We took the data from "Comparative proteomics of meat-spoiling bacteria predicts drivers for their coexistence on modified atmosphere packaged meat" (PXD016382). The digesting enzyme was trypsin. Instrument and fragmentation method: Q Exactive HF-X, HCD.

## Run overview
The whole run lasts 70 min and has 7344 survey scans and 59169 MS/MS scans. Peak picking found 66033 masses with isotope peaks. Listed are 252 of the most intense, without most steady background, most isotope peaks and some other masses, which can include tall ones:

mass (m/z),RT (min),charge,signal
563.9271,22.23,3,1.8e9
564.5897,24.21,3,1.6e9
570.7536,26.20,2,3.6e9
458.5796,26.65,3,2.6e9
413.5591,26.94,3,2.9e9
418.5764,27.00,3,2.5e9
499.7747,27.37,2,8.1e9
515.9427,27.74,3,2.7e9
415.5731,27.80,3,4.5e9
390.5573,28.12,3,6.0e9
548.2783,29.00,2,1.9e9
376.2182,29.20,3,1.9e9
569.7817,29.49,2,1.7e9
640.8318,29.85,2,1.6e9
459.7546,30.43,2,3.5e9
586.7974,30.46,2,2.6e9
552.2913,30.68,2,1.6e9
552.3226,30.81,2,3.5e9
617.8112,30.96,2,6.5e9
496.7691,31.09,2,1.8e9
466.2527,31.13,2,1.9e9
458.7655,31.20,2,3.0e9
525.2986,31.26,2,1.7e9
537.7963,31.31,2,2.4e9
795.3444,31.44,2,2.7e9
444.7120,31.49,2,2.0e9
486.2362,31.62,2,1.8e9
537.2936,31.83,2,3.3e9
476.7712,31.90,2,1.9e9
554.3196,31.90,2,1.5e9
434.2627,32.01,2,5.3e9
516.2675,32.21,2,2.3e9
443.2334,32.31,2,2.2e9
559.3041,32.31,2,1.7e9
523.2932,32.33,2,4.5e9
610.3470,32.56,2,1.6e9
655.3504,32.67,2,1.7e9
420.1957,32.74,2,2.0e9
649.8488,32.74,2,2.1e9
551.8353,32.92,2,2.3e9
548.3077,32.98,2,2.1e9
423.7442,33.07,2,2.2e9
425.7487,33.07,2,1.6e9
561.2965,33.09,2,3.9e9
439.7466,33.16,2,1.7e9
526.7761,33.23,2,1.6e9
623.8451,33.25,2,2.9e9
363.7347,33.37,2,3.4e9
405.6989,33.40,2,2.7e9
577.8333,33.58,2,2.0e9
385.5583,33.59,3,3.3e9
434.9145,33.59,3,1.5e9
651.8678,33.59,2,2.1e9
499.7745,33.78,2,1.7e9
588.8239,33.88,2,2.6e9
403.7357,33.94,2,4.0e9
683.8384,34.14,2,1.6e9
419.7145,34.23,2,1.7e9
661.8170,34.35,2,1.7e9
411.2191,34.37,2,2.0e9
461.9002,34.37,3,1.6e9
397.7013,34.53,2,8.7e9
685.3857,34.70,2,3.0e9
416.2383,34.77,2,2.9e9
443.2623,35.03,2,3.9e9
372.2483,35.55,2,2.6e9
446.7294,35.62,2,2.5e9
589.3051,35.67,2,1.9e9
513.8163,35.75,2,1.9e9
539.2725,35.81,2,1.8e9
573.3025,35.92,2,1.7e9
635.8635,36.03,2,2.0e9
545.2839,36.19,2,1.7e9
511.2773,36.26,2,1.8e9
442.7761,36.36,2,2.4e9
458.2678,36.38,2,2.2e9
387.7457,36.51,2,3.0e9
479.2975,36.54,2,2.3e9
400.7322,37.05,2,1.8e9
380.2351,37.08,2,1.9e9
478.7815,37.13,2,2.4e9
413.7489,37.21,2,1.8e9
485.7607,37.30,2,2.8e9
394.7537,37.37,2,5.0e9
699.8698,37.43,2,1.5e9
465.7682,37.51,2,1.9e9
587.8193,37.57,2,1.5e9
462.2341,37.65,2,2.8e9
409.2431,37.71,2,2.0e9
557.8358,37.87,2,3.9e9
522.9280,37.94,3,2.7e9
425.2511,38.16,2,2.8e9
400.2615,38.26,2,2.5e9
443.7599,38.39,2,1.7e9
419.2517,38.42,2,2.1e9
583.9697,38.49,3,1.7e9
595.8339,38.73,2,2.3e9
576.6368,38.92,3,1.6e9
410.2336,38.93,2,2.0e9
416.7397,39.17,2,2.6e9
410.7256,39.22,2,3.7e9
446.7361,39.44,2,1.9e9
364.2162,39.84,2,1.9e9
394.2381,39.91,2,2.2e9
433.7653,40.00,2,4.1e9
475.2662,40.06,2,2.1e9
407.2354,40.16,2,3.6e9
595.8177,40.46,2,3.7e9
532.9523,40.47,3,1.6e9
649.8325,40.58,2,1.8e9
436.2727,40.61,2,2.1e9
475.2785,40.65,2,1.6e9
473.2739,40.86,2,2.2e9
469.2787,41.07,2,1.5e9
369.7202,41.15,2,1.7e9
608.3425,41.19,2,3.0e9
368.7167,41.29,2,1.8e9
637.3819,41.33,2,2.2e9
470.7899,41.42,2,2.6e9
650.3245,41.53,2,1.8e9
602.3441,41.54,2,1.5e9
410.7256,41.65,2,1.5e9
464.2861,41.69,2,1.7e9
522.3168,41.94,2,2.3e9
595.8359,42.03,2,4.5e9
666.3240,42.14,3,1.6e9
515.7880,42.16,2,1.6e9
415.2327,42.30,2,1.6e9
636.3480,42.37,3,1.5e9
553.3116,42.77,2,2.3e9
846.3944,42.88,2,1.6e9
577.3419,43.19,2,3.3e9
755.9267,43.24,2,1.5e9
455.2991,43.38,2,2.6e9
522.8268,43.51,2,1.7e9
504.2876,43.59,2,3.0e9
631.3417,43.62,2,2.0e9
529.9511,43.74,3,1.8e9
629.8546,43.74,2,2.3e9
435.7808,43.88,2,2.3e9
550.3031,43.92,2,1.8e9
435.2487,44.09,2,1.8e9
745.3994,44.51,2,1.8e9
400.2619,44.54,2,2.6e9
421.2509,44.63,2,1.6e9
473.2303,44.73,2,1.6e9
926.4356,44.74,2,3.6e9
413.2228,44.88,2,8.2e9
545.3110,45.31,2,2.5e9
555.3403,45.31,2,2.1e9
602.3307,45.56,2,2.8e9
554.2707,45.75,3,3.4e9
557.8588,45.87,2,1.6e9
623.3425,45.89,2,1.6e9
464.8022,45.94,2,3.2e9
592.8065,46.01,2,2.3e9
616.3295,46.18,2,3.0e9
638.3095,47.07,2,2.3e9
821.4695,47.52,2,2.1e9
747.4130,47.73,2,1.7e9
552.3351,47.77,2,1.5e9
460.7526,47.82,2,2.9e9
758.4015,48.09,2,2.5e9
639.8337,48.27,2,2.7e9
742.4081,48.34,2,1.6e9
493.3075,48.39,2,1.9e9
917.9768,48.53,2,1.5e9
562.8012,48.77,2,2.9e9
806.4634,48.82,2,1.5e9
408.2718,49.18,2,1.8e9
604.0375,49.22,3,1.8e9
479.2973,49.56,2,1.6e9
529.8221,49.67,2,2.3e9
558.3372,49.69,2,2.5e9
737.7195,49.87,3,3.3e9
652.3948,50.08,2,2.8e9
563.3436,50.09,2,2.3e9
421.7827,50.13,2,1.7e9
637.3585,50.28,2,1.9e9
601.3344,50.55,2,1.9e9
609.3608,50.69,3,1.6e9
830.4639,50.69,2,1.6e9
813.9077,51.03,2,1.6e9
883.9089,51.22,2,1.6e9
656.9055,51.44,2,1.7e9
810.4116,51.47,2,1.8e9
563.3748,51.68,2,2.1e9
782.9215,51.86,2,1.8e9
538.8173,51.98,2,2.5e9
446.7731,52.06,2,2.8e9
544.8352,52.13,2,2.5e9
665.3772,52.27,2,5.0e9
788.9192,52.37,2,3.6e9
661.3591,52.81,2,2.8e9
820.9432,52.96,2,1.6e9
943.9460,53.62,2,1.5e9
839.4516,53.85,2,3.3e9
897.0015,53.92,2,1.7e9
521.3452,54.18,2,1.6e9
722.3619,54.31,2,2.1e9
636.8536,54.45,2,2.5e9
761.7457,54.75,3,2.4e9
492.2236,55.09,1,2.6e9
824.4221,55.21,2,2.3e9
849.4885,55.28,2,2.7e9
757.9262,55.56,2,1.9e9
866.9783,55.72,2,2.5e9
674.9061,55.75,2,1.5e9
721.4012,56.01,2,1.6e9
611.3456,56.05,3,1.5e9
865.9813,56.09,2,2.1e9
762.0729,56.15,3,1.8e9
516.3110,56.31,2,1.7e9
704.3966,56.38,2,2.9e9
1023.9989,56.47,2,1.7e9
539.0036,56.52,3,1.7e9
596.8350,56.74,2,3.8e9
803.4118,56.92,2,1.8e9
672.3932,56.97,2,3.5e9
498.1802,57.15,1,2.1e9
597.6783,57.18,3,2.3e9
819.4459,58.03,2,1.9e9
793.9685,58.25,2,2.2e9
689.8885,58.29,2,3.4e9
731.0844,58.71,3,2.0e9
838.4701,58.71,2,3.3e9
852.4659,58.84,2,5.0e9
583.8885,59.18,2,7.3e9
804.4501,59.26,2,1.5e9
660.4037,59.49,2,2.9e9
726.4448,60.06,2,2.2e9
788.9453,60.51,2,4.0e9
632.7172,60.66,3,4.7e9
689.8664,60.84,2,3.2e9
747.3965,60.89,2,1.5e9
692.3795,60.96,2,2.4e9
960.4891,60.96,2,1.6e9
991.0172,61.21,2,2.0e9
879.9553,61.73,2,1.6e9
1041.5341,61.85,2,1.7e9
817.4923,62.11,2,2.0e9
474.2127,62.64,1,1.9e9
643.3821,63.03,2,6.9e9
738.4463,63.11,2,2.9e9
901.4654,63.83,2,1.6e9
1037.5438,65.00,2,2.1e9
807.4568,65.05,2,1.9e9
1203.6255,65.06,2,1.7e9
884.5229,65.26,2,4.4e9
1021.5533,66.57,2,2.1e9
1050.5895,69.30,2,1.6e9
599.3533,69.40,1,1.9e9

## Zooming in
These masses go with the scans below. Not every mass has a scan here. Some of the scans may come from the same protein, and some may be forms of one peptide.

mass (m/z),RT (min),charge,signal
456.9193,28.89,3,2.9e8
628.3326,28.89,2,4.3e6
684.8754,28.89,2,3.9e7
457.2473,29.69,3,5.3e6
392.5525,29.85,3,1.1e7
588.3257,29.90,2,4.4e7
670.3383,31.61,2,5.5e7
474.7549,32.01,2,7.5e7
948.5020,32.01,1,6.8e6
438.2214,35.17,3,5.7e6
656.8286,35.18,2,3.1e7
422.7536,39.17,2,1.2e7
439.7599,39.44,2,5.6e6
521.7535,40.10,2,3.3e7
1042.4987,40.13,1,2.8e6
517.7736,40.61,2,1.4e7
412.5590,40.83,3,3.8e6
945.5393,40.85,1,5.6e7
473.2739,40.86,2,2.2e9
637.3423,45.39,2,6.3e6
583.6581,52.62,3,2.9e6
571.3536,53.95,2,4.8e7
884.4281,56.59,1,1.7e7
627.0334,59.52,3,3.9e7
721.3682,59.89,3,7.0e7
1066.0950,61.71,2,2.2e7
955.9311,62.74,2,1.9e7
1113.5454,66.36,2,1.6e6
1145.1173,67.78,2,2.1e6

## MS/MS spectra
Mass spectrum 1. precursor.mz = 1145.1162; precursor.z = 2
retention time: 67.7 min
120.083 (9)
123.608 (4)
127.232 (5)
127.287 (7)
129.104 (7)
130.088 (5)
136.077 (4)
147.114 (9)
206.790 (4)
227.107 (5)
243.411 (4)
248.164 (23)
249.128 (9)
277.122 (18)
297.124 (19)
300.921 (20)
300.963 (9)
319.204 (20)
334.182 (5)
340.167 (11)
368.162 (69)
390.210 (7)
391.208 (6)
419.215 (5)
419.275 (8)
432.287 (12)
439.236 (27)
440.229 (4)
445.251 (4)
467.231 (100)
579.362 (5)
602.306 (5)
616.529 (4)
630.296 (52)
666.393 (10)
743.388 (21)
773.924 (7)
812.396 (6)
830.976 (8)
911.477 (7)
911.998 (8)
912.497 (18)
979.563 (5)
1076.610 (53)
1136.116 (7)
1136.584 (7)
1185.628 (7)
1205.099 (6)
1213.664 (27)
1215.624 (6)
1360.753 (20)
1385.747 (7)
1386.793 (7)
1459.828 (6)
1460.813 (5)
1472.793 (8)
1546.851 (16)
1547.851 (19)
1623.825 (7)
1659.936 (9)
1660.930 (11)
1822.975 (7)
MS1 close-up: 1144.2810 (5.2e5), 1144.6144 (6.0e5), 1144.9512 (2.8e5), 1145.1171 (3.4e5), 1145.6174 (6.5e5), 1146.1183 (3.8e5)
Assignment: [Gln->pyro-Glu]-QGAGAVYLSVFHPDVVSFLATK
Estimated probability: 99%
Assigned peaks: 120.083: imm. F | 129.104: y1-H2O | 130.088: y1-NH3 | 136.077: imm. Y | 147.114: y1 | 248.164: y2 | 297.124: b4 | 319.204: y3 | 334.182: internal AVY | 340.167: a5 | 368.162: b5 | 432.287: y4 | 439.236: a6 | 467.231: b6 | 579.362: y5 | 630.296: b7 | 666.393: y6 | 743.388: b8 | 773.924: y14++ | 812.396: b9-H2O | 911.477: b10-H2O | 911.998: y16++ | 912.497: y16++ 13C | 979.563: y9 | 1076.610: y10 | 1136.116: precursor-H2O++ | 1136.584: precursor-NH3++ | 1213.664: y11 | 1360.753: y12 | 1459.828: y13 | 1546.851: y14 | 1547.851: y14 13C | 1623.825: b16 | 1659.936: y15 | 1660.930: y15 13C | 1822.975: y16

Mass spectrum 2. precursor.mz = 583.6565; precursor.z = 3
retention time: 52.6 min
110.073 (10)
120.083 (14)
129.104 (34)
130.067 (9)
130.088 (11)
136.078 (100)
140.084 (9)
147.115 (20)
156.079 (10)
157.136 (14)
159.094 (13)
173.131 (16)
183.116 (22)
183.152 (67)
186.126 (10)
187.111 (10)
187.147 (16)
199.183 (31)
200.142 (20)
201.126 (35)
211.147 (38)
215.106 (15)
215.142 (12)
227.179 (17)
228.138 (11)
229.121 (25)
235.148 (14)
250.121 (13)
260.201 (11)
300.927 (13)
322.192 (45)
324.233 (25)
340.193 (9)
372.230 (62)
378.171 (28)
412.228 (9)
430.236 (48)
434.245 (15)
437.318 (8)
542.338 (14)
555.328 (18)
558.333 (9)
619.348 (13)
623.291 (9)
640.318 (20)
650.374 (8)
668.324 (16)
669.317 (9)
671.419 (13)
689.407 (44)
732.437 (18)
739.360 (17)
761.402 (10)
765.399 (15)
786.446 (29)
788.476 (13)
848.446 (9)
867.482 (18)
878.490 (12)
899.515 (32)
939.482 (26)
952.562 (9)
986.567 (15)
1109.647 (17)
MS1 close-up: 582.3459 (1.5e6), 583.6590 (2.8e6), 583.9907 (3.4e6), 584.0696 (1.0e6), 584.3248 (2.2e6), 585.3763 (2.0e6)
Assignment: no reliable match

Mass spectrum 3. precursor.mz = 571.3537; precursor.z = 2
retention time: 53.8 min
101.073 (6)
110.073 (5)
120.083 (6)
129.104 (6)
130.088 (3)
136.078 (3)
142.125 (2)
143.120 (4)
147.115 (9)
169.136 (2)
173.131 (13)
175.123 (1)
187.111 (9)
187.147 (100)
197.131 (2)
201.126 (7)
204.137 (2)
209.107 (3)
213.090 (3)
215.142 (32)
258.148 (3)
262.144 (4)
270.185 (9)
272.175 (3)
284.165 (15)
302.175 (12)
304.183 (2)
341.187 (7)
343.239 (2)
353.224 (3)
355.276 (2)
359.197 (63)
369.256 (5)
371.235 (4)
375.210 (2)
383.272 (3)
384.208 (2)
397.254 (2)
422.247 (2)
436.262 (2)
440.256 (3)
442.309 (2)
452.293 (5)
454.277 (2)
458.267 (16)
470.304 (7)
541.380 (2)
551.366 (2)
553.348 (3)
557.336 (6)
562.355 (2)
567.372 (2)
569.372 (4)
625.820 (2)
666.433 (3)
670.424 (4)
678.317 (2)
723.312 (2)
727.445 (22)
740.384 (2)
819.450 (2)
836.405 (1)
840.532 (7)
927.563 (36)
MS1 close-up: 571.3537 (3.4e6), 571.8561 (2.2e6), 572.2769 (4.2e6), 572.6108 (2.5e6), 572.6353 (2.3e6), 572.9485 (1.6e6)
Assignment: TLSLGLVVPDK
Estimated probability: 99%
Assigned peaks: 129.104: y1-H2O | 130.088: y1-NH3 | 147.115: y1 | 173.131: internal LS-CO | 187.147: a2 | 197.131: b2-H2O | 201.126: internal LS | 213.090: internal PD | 215.142: b2 | 258.148: internal SLG | 262.144: y2 | 270.185: internal GLV | 284.165: b3-H2O | 302.175: b3 | 341.187: y3-H2O | 359.197: y3 | 369.256: internal GLVV | 371.235: internal LSLG | 383.272: internal LGLV | 397.254: b4-H2O | 440.256: y4-H2O | 454.277: b5-H2O | 458.267: y4 | 557.336: y5 | 666.433: b7-H2O | 670.424: y6 | 727.445: y7 | 840.532: y8 | 927.563: y9

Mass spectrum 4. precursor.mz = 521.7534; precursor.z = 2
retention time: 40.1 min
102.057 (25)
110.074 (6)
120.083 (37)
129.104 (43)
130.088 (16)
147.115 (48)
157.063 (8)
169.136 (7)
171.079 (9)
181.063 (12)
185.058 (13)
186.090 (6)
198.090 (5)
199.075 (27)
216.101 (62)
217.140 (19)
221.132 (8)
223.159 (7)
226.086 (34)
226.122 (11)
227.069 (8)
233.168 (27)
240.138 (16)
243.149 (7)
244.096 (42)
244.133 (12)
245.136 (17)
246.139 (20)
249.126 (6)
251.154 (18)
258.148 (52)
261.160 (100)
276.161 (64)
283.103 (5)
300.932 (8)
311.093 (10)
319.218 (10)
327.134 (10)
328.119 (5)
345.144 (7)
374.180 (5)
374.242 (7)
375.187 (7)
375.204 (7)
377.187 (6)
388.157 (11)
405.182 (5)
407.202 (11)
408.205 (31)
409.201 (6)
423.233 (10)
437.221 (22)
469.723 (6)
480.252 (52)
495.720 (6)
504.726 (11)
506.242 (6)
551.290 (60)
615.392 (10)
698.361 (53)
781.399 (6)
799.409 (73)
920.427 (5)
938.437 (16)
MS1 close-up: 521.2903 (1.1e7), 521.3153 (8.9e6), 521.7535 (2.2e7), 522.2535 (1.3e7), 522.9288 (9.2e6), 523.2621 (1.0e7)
Assignment: NETFAGFEK
Estimated probability: 99%
Assigned peaks: 102.057: imm. E | 120.083: imm. F | 129.104: y1-H2O | 130.088: y1-NH3 | 147.115: y1 | 216.101: a2 | 221.132: internal TF-CO | 226.086: b2-H2O | 227.069: b2-NH3 | 244.096: b2 | 249.126: internal TF | 258.148: y2-H2O | 276.161: y2 | 327.134: b3-H2O | 328.119: b3-NH3 | 345.144: b3 | 377.187: internal TFAG | 405.182: internal AGFE | 423.233: y3 | 480.252: y4 | 551.290: y5 | 698.361: y6 | 781.399: y7-H2O | 799.409: y7

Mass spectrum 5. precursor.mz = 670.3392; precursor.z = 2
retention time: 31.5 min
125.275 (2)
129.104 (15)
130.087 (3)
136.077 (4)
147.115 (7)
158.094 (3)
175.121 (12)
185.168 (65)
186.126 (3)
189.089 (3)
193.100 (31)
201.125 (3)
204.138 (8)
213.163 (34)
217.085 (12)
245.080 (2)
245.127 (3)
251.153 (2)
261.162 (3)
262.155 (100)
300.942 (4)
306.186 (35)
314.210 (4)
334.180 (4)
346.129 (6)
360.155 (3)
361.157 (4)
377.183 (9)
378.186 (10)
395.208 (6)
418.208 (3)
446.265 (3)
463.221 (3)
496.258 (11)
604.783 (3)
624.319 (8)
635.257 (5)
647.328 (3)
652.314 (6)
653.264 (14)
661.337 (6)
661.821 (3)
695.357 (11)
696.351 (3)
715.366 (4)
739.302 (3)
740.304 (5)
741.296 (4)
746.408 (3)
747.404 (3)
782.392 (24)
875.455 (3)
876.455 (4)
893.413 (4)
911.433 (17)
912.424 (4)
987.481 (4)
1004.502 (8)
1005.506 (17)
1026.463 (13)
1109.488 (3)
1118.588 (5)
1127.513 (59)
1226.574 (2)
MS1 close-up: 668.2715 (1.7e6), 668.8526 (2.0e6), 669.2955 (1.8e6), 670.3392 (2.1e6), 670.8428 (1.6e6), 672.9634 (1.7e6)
Assignment: LVTDESAQTGYR
Estimated probability: 99%
Assigned peaks: 136.077: imm. Y | 158.094: y1-NH3 | 175.121: y1 | 185.168: a2 | 189.089: internal TD-CO | 201.125: internal VT | 213.163: b2 | 217.085: internal TD | 245.080: internal DE | 314.210: b3 | 346.129: internal TDE | 378.186: y3-NH3 | 395.208: y3 | 496.258: y4 | 604.783: y11-H2O++ | 624.319: y5 | 661.337: precursor-H2O++ | 661.821: precursor-NH3++ | 695.357: y6 | 782.392: y7 | 911.433: y8 | 1026.463: y9 | 1127.513: y10 | 1226.574: y11

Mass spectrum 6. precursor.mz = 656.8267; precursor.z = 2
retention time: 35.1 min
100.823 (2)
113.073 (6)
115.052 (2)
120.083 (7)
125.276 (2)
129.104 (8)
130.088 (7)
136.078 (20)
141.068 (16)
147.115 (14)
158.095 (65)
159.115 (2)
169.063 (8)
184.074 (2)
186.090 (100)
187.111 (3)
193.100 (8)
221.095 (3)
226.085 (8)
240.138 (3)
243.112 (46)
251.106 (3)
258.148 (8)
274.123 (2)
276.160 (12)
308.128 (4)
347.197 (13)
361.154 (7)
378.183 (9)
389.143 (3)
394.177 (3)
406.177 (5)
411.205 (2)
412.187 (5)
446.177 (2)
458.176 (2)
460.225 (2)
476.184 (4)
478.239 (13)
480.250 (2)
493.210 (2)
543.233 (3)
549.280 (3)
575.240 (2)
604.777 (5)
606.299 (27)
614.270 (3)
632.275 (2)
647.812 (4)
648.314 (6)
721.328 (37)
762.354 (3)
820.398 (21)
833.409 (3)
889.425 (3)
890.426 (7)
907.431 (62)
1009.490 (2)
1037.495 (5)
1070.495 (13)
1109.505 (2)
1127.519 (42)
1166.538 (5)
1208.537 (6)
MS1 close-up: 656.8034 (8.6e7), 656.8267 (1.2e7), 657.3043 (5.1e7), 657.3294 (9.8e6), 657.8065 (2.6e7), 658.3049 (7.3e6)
Against scan 4, this peptide measures about 270.15 Da heavier. Recurring here: scan 4's y1, y2 and y4.
Assignment: NRNETFAGFEK
Estimated probability: 90%
Assigned peaks: 120.083: imm. F | 129.104: y1-H2O | 130.088: y1-NH3 | 147.115: y1 | 258.148: y2-H2O | 276.160: y2 | 480.250: y4 | 648.314: precursor-NH3++ | 833.409: b7 | 890.426: b8 | 1037.495: b9 | 1166.538: b10
Probably co-isolated: NAGYSVDGAMAEK, 2+, precursor 656.80. Ions: 186.090: b2 | 243.112: b3 | 347.197: y3 | 406.177: b4 | 478.239: y4 | 493.210: b5 | 549.280: y5 | 606.299: y6 | 721.328: y7 | 820.398: y8 | 907.431: y9 | 1070.495: y10 | 1127.519: y11

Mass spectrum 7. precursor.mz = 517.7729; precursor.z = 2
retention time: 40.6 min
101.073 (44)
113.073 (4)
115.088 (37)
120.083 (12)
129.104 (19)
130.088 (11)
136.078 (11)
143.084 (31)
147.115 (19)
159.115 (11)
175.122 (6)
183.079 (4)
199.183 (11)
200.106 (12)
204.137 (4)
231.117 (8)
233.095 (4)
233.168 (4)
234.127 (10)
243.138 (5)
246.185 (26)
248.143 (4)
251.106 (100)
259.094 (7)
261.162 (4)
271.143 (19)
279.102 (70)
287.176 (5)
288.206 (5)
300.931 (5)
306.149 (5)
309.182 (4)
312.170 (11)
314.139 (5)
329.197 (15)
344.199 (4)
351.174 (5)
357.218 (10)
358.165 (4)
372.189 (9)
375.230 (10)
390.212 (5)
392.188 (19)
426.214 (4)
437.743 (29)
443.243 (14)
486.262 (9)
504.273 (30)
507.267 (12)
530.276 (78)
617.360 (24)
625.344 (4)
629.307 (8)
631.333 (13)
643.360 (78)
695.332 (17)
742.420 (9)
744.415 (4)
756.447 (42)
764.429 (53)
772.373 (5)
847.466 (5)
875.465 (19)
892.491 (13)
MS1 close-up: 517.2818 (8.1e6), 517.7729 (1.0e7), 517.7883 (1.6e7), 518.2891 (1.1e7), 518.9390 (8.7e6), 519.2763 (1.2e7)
Assignment: DYLLSNPGR
Estimated probability: 99%
Assigned peaks: 136.078: imm. Y | 175.122: y1 | 251.106: a2 | 279.102: b2 | 312.170: y3-NH3 | 329.197: y3 | 392.188: b3 | 426.214: y4-NH3 | 443.243: y4 | 530.276: y5 | 643.360: y6 | 756.447: y7
Probably co-isolated: AAQFIEEVK, 2+, precursor 517.79. Ions: 143.084: b2 | 147.115: y1 | 246.185: y2 | 271.143: b3 | 375.230: y3 | 504.273: y4 | 617.360: y5 | 764.429: y6 | 892.491: y7

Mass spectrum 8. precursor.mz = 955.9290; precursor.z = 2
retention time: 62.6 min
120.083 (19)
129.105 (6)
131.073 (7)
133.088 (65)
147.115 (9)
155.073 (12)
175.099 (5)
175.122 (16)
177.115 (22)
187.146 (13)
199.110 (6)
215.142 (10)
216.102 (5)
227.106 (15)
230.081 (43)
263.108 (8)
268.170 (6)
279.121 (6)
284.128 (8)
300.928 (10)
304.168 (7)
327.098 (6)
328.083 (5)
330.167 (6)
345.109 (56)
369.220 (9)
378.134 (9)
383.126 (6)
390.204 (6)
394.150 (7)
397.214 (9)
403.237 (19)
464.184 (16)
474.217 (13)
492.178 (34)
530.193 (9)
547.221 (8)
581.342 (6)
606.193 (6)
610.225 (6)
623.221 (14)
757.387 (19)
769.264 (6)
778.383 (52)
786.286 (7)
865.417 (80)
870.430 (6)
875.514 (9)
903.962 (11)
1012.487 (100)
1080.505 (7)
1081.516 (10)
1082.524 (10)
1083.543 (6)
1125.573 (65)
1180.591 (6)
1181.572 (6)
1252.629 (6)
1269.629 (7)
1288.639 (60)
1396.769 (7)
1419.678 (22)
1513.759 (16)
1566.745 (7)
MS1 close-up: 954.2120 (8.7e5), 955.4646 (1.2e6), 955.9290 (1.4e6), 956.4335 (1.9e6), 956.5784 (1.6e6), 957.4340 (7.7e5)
Assignment: NDDFMYLFSPYDVER
Estimated probability: 99%
Assigned peaks: 120.083: imm. F | 175.122: y1 | 230.081: b2 | 263.108: internal DF | 279.121: internal FM | 304.168: y2 | 327.098: b3-H2O | 328.083: b3-NH3 | 345.109: b3 | 378.134: internal DDF | 394.150: internal DFM | 403.237: y3 | 464.184: a4 | 492.178: b4 | 606.193: b5-NH3 | 623.221: b5 | 769.264: b6-NH3 | 778.383: y6 | 786.286: b6 | 865.417: y7 | 1012.487: y8 | 1125.573: y9 | 1288.639: y10 | 1419.678: y11 | 1566.745: y12

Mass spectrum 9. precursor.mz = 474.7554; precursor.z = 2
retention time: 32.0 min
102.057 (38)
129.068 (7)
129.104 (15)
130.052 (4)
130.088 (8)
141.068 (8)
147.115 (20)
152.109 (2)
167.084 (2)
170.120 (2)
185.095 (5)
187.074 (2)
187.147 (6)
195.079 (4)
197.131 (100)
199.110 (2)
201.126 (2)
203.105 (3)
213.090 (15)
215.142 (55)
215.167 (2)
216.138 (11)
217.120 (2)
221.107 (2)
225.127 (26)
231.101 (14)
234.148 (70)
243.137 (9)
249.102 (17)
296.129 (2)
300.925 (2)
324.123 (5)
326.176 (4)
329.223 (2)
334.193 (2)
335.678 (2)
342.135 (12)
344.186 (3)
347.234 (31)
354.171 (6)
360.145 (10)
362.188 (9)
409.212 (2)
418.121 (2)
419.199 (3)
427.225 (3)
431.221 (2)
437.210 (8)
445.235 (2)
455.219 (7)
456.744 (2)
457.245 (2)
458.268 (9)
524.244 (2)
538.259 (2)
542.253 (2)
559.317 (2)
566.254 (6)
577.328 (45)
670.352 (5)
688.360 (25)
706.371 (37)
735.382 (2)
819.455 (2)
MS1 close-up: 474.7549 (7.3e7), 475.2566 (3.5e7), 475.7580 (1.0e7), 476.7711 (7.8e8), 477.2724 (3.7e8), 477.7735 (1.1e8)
Assignment: ELETEISK
Estimated probability: 99%
Assigned peaks: 102.057: a1 | 129.104: y1-H2O | 130.088: y1-NH3 | 147.115: y1 | 201.126: internal IS | 203.105: internal ET-CO | 213.090: internal ET-H2O | 215.142: a2 | 216.138: y2-H2O | 217.120: y2-NH3 | 225.127: b2-H2O | 231.101: internal ET | 234.148: y2 | 243.137: b2 | 329.223: y3-H2O | 342.135: internal ETE-H2O | 344.186: a3 | 347.234: y3 | 354.171: b3-H2O | 360.145: internal ETE | 431.221: internal TEIS | 455.219: b4-H2O | 458.268: y4-H2O | 559.317: y5-H2O | 577.328: y5 | 688.360: y6-H2O | 706.371: y6 | 819.455: y7

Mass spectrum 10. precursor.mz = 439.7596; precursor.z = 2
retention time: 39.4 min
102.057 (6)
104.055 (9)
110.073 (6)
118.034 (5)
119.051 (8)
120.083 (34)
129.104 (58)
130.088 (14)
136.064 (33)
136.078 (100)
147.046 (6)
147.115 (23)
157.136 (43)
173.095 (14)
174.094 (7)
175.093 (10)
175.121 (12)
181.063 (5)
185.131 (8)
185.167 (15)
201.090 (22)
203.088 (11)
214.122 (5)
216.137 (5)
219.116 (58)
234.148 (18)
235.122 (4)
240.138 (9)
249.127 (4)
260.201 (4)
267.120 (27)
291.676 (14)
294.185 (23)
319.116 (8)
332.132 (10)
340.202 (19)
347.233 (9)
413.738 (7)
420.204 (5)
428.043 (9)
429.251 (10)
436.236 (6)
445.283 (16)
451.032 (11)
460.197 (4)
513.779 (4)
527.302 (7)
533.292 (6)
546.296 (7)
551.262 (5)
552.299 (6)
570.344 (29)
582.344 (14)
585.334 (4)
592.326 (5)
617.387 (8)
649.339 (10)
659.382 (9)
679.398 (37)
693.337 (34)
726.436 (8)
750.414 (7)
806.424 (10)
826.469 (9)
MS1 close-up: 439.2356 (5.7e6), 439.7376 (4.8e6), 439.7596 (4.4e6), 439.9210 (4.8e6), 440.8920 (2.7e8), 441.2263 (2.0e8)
Assignment: KDIIDFK
Estimated probability: 90%
Assigned peaks: 120.083: imm. F | 130.088: y1-NH3 | 147.115: y1 | 216.137: a2 | 294.185: y2 | 585.334: b5 | 750.414: y6

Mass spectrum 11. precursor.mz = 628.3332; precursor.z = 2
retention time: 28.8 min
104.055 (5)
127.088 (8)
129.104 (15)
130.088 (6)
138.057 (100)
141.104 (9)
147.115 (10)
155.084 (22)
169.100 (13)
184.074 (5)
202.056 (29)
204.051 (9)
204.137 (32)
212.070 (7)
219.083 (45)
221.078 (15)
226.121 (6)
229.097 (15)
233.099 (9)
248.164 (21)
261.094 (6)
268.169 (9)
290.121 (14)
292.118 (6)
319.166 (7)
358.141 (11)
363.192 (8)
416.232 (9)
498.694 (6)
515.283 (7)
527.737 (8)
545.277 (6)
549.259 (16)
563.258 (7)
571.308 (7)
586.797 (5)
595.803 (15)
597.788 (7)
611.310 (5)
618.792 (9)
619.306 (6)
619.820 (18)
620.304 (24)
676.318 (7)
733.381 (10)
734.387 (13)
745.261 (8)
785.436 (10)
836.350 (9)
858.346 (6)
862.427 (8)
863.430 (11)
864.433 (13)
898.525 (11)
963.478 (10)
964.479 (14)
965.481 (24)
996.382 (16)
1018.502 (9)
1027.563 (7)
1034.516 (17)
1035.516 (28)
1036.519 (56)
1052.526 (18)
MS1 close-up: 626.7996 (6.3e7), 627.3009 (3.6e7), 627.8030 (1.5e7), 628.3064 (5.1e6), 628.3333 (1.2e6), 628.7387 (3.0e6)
Assignment: NNELNRPVDGK
Estimated probability: 99%
Assigned peaks: 129.104: y1-H2O | 130.088: y1-NH3 | 147.115: y1 | 204.137: y2 | 212.070: b2-NH3 | 229.097: b2 | 319.166: y3 | 358.141: b3 | 571.308: y10++ | 619.820: precursor-NH3++ | 785.436: y7 | 898.525: y8 | 1027.563: y9 | 1034.516: b9-H2O | 1052.526: b9

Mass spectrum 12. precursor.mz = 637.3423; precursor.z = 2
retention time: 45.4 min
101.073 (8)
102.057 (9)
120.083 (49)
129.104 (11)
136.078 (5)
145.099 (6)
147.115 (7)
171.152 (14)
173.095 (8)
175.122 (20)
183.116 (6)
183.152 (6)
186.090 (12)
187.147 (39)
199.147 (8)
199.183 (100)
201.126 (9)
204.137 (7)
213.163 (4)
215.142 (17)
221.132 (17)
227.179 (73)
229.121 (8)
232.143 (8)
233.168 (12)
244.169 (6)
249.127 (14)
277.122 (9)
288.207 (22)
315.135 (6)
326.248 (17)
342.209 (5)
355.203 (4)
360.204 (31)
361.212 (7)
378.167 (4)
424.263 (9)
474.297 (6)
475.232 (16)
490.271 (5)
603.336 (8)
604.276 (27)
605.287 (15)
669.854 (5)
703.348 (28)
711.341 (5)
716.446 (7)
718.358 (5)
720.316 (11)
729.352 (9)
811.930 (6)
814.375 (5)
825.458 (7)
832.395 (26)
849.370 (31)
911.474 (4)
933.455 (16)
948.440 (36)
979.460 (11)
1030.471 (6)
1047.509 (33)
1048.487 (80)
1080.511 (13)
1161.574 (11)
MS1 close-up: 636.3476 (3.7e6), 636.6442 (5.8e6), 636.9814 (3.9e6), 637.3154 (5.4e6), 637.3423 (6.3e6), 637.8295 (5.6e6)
Assignment: LLVVEDDSDLR
Estimated probability: 99%
Assigned peaks: 102.057: imm. E | 175.122: y1 | 199.183: a2 | 227.179: b2 | 288.207: y2 | 326.248: b3 | 490.271: y4 | 849.370: y7 | 948.440: y8 | 1047.509: y9

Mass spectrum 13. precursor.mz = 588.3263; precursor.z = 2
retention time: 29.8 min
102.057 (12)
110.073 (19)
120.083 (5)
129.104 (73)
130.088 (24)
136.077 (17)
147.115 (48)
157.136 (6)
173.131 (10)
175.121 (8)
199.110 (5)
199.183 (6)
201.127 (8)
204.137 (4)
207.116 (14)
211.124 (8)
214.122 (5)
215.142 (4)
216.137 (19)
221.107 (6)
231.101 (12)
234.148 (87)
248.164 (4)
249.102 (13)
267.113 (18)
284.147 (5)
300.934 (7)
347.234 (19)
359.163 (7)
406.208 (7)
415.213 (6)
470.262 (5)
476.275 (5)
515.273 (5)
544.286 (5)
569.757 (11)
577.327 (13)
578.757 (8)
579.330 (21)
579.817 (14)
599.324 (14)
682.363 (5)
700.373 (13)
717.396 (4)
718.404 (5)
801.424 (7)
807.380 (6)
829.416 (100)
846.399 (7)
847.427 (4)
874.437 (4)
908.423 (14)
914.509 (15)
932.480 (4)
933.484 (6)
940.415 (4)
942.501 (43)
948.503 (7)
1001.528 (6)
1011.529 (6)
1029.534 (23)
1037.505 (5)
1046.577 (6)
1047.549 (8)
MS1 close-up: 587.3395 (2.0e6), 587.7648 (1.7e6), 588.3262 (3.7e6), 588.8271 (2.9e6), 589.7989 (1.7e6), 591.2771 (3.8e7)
Against scan 9, the neutral mass is about 227.14 Da heavier. Recurring here: that scan's y1, y2, y3 and y5.
Assignment: ARELETEISK
Estimated probability: 99%
Assigned peaks: 102.057: imm. E | 129.104: y1-H2O | 130.088: y1-NH3 | 147.115: y1 | 173.131: internal IS-CO | 201.127: internal IS | 211.124: b2-NH3 | 216.137: y2-H2O | 231.101: internal ET | 234.148: y2 | 347.234: y3 | 406.208: b7-H2O++ | 415.213: b7++ | 476.275: y4 | 515.273: b9++ | 577.327: y5 | 579.817: precursor-NH3++ | 599.324: b5 | 682.363: b6-H2O | 700.373: b6 | 801.424: a7 | 829.416: b7 | 914.509: a8 | 942.501: b8 | 948.503: y8 | 1011.529: b9-H2O | 1029.534: b9

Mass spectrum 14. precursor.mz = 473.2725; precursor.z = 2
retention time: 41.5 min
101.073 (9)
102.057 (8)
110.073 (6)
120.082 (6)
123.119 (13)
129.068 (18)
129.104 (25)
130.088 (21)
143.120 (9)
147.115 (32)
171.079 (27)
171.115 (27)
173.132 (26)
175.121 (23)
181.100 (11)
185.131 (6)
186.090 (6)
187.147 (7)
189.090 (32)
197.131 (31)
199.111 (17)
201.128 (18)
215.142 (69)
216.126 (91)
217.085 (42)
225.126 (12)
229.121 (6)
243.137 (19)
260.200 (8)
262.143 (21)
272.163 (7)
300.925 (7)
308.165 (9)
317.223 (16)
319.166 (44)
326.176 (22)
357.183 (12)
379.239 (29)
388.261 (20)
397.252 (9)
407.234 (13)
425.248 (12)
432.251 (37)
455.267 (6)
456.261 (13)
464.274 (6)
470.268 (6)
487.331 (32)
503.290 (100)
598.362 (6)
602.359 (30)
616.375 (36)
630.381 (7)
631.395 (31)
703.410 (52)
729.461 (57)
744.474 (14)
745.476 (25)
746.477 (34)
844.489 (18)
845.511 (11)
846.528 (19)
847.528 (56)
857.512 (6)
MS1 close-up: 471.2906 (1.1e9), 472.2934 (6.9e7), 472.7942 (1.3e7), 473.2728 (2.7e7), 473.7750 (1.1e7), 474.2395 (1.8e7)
Assignment: TDLEVAGIK
Estimated probability: 99%
Assigned peaks: 102.057: imm. E | 129.104: y1-H2O | 130.088: y1-NH3 | 147.115: y1 | 189.090: a2 | 217.085: b2 | 260.200: y2 | 317.223: y3 | 357.183: internal EVAG | 388.261: y4 | 487.331: y5 | 598.362: y6-H2O | 616.375: y6 | 729.461: y7 | 844.489: y8
Probably co-isolated: ELTVALGDK, 2+, precursor 473.27. Ions: 243.137: b2 | 262.143: y2 | 319.166: y3 | 432.251: y4 | 503.290: y5 | 602.359: y6 | 703.410: y7

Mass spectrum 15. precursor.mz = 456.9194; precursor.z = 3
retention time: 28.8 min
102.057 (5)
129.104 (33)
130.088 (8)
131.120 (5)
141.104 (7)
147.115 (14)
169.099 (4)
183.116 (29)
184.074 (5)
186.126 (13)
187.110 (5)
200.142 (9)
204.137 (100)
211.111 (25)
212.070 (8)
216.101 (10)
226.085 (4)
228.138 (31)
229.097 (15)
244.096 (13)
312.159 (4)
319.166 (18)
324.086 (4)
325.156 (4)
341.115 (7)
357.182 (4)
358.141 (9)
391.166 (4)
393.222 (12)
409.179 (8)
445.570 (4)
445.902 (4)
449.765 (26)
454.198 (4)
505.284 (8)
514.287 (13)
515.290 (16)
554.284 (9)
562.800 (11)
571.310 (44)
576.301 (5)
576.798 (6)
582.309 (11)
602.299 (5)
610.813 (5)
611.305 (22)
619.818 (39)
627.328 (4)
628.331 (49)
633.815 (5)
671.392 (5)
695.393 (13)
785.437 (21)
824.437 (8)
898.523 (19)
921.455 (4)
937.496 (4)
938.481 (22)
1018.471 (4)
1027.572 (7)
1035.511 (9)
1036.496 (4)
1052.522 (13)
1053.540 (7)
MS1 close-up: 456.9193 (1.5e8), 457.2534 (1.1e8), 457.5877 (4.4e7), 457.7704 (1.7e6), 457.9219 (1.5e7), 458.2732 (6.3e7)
Relative to scan 11, the neutral mass is about 113.08 Da heavier. The two peak together, so the shorter may have broken off the longer in the ion source. The peaks in common include that scan's y1, y2, y3, y7, y8, y9 and y10++.
Assignment: LNNELNRPVDGK
Estimated probability: 99%
Assigned peaks: 102.057: imm. E | 129.104: y1-H2O | 130.088: y1-NH3 | 147.115: y1 | 186.126: y2-H2O | 187.110: y2-NH3 | 200.142: a2 | 204.137: y2 | 211.111: b2-NH3 | 216.101: internal NE-CO | 226.085: internal NE-H2O | 228.138: b2 | 229.097: internal NN | 244.096: internal NE | 312.159: internal PVD | 319.166: y3 | 325.156: b3-NH3 | 357.182: internal NEL | 358.141: internal NNE | 393.222: y7++ | 449.765: y8++ | 454.198: b4-NH3 | 505.284: y9-H2O++ | 514.287: y9++ | 515.290: y5 | 562.800: y10-NH3++ | 571.310: y10++ | 619.818: y11-NH3++ | 628.331: y11++ | 671.392: y6 | 785.437: y7 | 898.523: y8 | 1027.572: y9

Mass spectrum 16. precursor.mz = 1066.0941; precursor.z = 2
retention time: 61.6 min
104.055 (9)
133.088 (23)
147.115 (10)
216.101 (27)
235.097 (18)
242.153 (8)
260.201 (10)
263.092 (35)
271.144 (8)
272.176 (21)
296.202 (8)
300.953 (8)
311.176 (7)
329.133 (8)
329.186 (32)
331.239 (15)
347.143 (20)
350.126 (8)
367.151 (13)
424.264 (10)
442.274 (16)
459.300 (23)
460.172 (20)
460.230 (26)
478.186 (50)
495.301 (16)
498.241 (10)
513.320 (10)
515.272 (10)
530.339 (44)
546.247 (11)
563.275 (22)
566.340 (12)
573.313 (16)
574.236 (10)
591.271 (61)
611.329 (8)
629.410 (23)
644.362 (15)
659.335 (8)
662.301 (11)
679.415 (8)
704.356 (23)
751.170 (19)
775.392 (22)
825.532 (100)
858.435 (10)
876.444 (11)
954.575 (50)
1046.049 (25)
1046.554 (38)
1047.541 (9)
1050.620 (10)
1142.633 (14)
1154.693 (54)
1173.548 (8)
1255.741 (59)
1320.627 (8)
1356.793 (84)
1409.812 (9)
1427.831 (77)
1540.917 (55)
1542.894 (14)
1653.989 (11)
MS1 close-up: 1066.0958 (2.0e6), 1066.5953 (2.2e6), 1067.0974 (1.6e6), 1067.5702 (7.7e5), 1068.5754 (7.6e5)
Assignment: MMSQILATTSLEPVVAQAIK
Estimated probability: 99%
Assigned peaks: 104.055: imm. M | 147.115: y1 | 216.101: internal SQ | 235.097: a2 | 242.153: internal QI | 260.201: y2 | 263.092: b2 | 271.144: internal AQA | 296.202: internal PVV | 311.176: internal SQI-H2O | 329.133: internal MSQ-H2O | 329.186: internal SQI | 331.239: y3 | 347.143: internal MSQ | 350.126: b3 | 442.274: y4-NH3 | 459.300: y4 | 460.172: b4-H2O | 460.230: internal MSQI | 478.186: b4 | 495.301: internal PVVAQ | 530.339: y5 | 563.275: a5 | 566.340: internal PVVAQA | 591.271: b5 | 629.410: y6 | 704.356: b6 | 775.392: b7 | 825.532: y8 | 858.435: b8-H2O | 876.444: b8 | 954.575: y9 | 1154.693: y11 | 1255.741: y12 | 1356.793: y13 | 1409.812: y14-H2O | 1427.831: y14 | 1540.917: y15 | 1653.989: y16

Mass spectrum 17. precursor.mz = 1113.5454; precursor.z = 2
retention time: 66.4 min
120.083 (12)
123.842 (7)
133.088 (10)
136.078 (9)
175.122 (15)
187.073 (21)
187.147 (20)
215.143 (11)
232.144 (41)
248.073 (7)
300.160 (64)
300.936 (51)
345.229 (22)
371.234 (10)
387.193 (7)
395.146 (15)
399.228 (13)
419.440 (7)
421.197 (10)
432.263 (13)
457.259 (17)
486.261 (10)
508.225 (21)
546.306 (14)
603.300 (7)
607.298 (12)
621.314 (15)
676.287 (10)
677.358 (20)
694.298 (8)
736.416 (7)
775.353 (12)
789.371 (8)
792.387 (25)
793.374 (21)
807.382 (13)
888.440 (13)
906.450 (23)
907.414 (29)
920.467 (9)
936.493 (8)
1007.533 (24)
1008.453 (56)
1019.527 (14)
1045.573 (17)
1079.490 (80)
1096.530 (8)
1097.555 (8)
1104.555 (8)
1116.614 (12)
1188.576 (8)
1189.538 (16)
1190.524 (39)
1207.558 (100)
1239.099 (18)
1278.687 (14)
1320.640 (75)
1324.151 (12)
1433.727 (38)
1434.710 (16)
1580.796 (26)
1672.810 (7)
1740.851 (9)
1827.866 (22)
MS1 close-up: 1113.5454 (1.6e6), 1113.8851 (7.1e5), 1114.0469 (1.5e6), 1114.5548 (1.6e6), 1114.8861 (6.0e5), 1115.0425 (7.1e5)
Assignment: GELVSC[Carbamidomethyl]FLIQATDDMNSIGR
Estimated probability: 99%
Assigned peaks: 120.083: imm. F | 175.122: y1 | 187.073: b2 | 232.144: y2 | 248.073: internal SC[Carbamidomethyl] | 300.160: b3 | 345.229: y3 | 371.234: a4 | 395.146: internal SC[Carbamidomethyl]F | 399.228: b4 | 421.197: internal C[Carbamidomethyl]FL | 432.263: y4 | 486.261: b5 | 508.225: internal SC[Carbamidomethyl]FL | 546.306: y5 | 775.353: b7-H2O | 792.387: y7 | 793.374: b7 | 888.440: b8-H2O | 906.450: b8 | 907.414: y8 | 1008.453: y9 | 1019.527: b9 | 1079.490: y10 | 1189.538: y11-H2O | 1190.524: y11-NH3 | 1207.558: y11 | 1320.640: y12 | 1433.727: y13 | 1434.710: b13 | 1580.796: y14 | 1827.866: y16

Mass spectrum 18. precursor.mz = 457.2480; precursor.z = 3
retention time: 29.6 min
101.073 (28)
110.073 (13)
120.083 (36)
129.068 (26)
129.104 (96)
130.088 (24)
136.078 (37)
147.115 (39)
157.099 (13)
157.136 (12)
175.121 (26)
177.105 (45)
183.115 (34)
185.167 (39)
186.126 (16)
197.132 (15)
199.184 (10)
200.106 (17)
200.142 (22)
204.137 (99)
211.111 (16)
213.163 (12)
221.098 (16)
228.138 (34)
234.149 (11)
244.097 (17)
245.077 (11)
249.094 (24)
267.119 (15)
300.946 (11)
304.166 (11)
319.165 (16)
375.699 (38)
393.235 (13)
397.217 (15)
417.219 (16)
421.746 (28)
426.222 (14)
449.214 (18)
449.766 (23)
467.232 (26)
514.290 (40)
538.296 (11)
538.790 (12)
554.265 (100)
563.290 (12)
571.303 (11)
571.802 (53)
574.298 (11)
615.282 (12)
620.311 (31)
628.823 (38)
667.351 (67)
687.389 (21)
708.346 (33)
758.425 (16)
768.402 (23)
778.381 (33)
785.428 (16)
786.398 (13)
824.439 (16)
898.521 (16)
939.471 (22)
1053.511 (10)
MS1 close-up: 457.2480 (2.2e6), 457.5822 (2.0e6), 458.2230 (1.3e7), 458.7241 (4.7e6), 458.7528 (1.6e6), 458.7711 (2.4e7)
Relative to scan 15, the neutral mass is about 0.99 Da heavier. Recurring here: scan 15's b2, y1, y2, y3, y8, y8++ and y9++. Shifted by that mass, divided by the ion's charge: that scan's y10++ to 571.802, y11++ to 628.823.
Assignment: LNN[Deamidated]ELNRPVDGK
Estimated probability: 99%
Assigned peaks: 129.104: y1-H2O | 130.088: y1-NH3 | 147.115: y1 | 186.126: y2-H2O | 200.142: a2 | 204.137: y2 | 211.111: b2-NH3 | 228.138: b2 | 319.165: y3 | 449.766: y8++ | 514.290: y9++ | 563.290: y10-NH3++ | 571.802: y10++ | 620.311: y11-NH3++ | 628.823: y11++ | 898.521: y8

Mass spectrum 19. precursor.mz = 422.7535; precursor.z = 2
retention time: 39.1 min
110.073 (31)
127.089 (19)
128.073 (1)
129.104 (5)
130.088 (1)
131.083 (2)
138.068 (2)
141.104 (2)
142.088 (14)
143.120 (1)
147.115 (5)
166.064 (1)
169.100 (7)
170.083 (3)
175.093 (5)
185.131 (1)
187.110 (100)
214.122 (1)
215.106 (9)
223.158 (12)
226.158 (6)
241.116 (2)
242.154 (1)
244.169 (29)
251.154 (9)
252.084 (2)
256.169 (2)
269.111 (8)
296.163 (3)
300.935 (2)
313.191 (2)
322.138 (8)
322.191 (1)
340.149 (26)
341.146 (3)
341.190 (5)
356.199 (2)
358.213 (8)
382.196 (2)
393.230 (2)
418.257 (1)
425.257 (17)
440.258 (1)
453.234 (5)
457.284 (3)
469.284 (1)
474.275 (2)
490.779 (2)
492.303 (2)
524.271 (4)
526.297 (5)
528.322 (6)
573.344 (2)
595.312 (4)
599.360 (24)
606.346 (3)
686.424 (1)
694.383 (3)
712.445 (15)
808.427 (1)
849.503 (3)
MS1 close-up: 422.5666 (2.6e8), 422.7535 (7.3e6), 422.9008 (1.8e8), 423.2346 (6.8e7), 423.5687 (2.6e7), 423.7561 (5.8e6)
Assignment: SALVEGLR
Estimated probability: 45%
Could also be: MAIQRPK with an M+1 precursor (confidence 5%)
Different peptides fit this precursor.
Assigned peaks (first sequence): 131.083: a2 | 244.169: a3 | 474.275: y4 | 573.344: y5 | 686.424: y6

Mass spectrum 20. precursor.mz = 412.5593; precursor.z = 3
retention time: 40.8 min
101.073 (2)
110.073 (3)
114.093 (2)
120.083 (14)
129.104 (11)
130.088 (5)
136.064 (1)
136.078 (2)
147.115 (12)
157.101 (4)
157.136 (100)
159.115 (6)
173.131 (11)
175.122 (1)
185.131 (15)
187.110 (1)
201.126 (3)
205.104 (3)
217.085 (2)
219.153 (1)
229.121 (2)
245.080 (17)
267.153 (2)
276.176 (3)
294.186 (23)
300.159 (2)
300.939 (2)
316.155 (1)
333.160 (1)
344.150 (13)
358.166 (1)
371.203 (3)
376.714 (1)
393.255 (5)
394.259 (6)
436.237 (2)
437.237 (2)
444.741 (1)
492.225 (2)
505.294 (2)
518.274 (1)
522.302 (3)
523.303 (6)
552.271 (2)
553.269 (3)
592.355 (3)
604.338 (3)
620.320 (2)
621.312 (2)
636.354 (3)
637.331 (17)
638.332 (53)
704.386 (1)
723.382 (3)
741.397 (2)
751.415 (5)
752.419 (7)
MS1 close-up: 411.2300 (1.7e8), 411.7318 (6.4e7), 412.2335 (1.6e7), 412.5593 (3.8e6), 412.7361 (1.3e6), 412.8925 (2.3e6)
Assignment: TVFFHSLQEK
Estimated probability: 85%
Assigned peaks: 101.073: imm. Q | 110.073: imm. H | 120.083: imm. F | 129.104: y1-H2O | 130.088: y1-NH3 | 147.115: y1 | 173.131: a2 | 201.126: b2 | 371.203: y6++ | 444.741: y7++ | 518.274: y8++ | 604.338: y5 | 723.382: y6-H2O | 741.397: y6

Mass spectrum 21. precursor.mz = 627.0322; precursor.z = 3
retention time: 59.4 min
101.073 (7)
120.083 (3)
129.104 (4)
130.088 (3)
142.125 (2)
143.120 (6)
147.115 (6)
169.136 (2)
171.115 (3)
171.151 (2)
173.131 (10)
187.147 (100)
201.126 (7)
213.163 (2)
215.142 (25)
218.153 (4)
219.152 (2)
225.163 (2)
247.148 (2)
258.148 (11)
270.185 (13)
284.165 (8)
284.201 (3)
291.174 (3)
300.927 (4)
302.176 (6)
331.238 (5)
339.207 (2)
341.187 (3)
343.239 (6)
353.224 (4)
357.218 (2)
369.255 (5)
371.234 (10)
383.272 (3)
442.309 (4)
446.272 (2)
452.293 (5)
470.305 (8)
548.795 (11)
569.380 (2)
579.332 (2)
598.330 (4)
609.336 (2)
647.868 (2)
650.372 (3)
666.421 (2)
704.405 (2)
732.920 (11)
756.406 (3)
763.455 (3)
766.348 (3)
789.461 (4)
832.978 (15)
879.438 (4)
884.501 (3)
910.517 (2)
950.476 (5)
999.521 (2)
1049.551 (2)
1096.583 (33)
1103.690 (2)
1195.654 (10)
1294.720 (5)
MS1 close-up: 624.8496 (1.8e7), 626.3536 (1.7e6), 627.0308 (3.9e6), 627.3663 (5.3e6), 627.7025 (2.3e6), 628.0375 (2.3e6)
Compared with scan 3, this peptide measures about 737.38 Da heavier. Shared peaks include that scan's b2, b3 and y1. Moved by the same mass: scan 3's y2 to 999.521 (y8 here), y3 to 1096.583 (y9 here), y4 to 1195.654 (y10 here), y5 to 1294.720 (y11 here).
Assignment: TLSLGLVVPDKFYDLAK
Estimated probability: 99%
Assigned peaks: 120.083: imm. F | 129.104: y1-H2O | 130.088: y1-NH3 | 143.120: internal LG-CO | 147.115: y1 | 171.115: internal LG | 187.147: a2 | 201.126: y2-NH3 | 213.163: internal LV | 215.142: b2 | 218.153: y2 | 258.148: internal SLG | 270.185: internal GLV | 284.165: b3-H2O | 284.201: internal LGL | 302.176: b3 | 331.238: y3 | 341.187: internal PDK | 369.255: internal GLVV | 371.234: internal LSLG | 383.272: internal LGLV | 446.272: y4 | 548.795: y9++ | 598.330: y10++ | 609.336: y5 | 647.868: y11++ | 704.405: y12++ | 732.920: y13++ | 756.406: y6 | 766.348: internal PDKFYD | 789.461: y14++ | 832.978: y15++ | 884.501: y7 | 999.521: y8 | 1096.583: y9 | 1195.654: y10 | 1294.720: y11

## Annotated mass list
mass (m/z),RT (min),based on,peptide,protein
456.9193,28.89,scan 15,LNNELNRPVDGK,Ribonucleoside-diphosphate reductase (A0A1D2L5W9)
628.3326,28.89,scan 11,NNELNRPVDGK,Ribonucleoside-diphosphate reductase (A0A1D2L5W9)
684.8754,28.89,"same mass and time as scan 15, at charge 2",LNNELNRPVDGK,Ribonucleoside-diphosphate reductase (A0A1D2L5W9)
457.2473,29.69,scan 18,LNN[Deamidated]ELNRPVDGK,Ribonucleoside-diphosphate reductase (A0A1D2L5W9)
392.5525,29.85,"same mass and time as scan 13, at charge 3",ARELETEISK,Ribonucleoside-diphosphate reductase (A0A1D2L5W9)
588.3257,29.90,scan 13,ARELETEISK,Ribonucleoside-diphosphate reductase (A0A1D2L5W9)
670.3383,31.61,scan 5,LVTDESAQTGYR,Protein-tyrosine-phosphatase (A0A291KH28)
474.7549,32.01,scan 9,ELETEISK,Ribonucleoside-diphosphate reductase (A0A1D2L5W9)
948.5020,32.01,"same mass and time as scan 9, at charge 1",ELETEISK,Ribonucleoside-diphosphate reductase (A0A1D2L5W9)
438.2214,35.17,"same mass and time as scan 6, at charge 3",NRNETFAGFEK,Ribonucleoside-diphosphate reductase (A0A1D2L5W9)
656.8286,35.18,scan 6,NRNETFAGFEK,Ribonucleoside-diphosphate reductase (A0A1D2L5W9)
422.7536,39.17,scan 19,SALVEGLR (only a guess),"DNA-binding response regulator (A0A1D2L6E0), if the peptide is right"
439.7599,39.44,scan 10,KDIIDFK,Protein-tyrosine-phosphatase (A0A291KH28)
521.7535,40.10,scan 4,NETFAGFEK,Ribonucleoside-diphosphate reductase (A0A1D2L5W9)
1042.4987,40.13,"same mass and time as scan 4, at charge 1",NETFAGFEK,Ribonucleoside-diphosphate reductase (A0A1D2L5W9)
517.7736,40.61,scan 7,DYLLSNPGR,Protein-tyrosine-phosphatase (A0A291KH28)
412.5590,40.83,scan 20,TVFFHSLQEK,Ribonucleoside-diphosphate reductase (A0A1D2L5W9)
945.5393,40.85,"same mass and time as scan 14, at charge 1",TDLEVAGIK,DNA-binding response regulator (A0A1D2L6E0)
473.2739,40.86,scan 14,TDLEVAGIK,DNA-binding response regulator (A0A1D2L6E0)
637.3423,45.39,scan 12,LLVVEDDSDLR,DNA-binding response regulator (A0A1D2L6E0)
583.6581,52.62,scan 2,not assigned,-
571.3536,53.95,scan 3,TLSLGLVVPDK,Ribonucleoside-diphosphate reductase (A0A1D2L5W9)
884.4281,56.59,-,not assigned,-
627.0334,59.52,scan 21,TLSLGLVVPDKFYDLAK,Ribonucleoside-diphosphate reductase (A0A1D2L5W9)
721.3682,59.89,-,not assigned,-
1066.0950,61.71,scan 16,MMSQILATTSLEPVVAQAIK,Protein-tyrosine-phosphatase (A0A291KH28)
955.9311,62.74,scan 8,NDDFMYLFSPYDVER,Ribonucleoside-diphosphate reductase (A0A1D2L5W9)
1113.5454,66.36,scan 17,GELVSC[Carbamidomethyl]FLIQATDDMNSIGR,Ribonucleoside-diphosphate reductase (A0A1D2L5W9)
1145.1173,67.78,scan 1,[Gln->pyro-Glu]-QGAGAVYLSVFHPDVVSFLATK,Ribonucleoside-diphosphate reductase (A0A1D2L5W9)

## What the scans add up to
- Scans 1, 3, 4, 6, 8, 9, 11, 13, 15, 17, 18, 20 and 21: 12 peptides of Ribonucleoside-diphosphate reductase (CNY62_10775, A0A1D2L5W9). These scans cover residues 21-32, 54-63, 174-193, 253-274, 286-317, 348-357 and 516-526 of its 726 residues.
- Scans 5, 7, 10 and 16: 4 peptides of Protein-tyrosine-phosphatase (CNY62_08335, A0A291KH28). These scans cover residues 128-139, 185-193, 200-219 and 256-262 of its 267 residues.
- Scans 12 and 14: 2 peptides of DNA-binding response regulator (CNY62_12225, A0A1D2L6E0). These scans cover residues 3-13 and 125-133 of its 229 residues. Scan 19 may belong here too.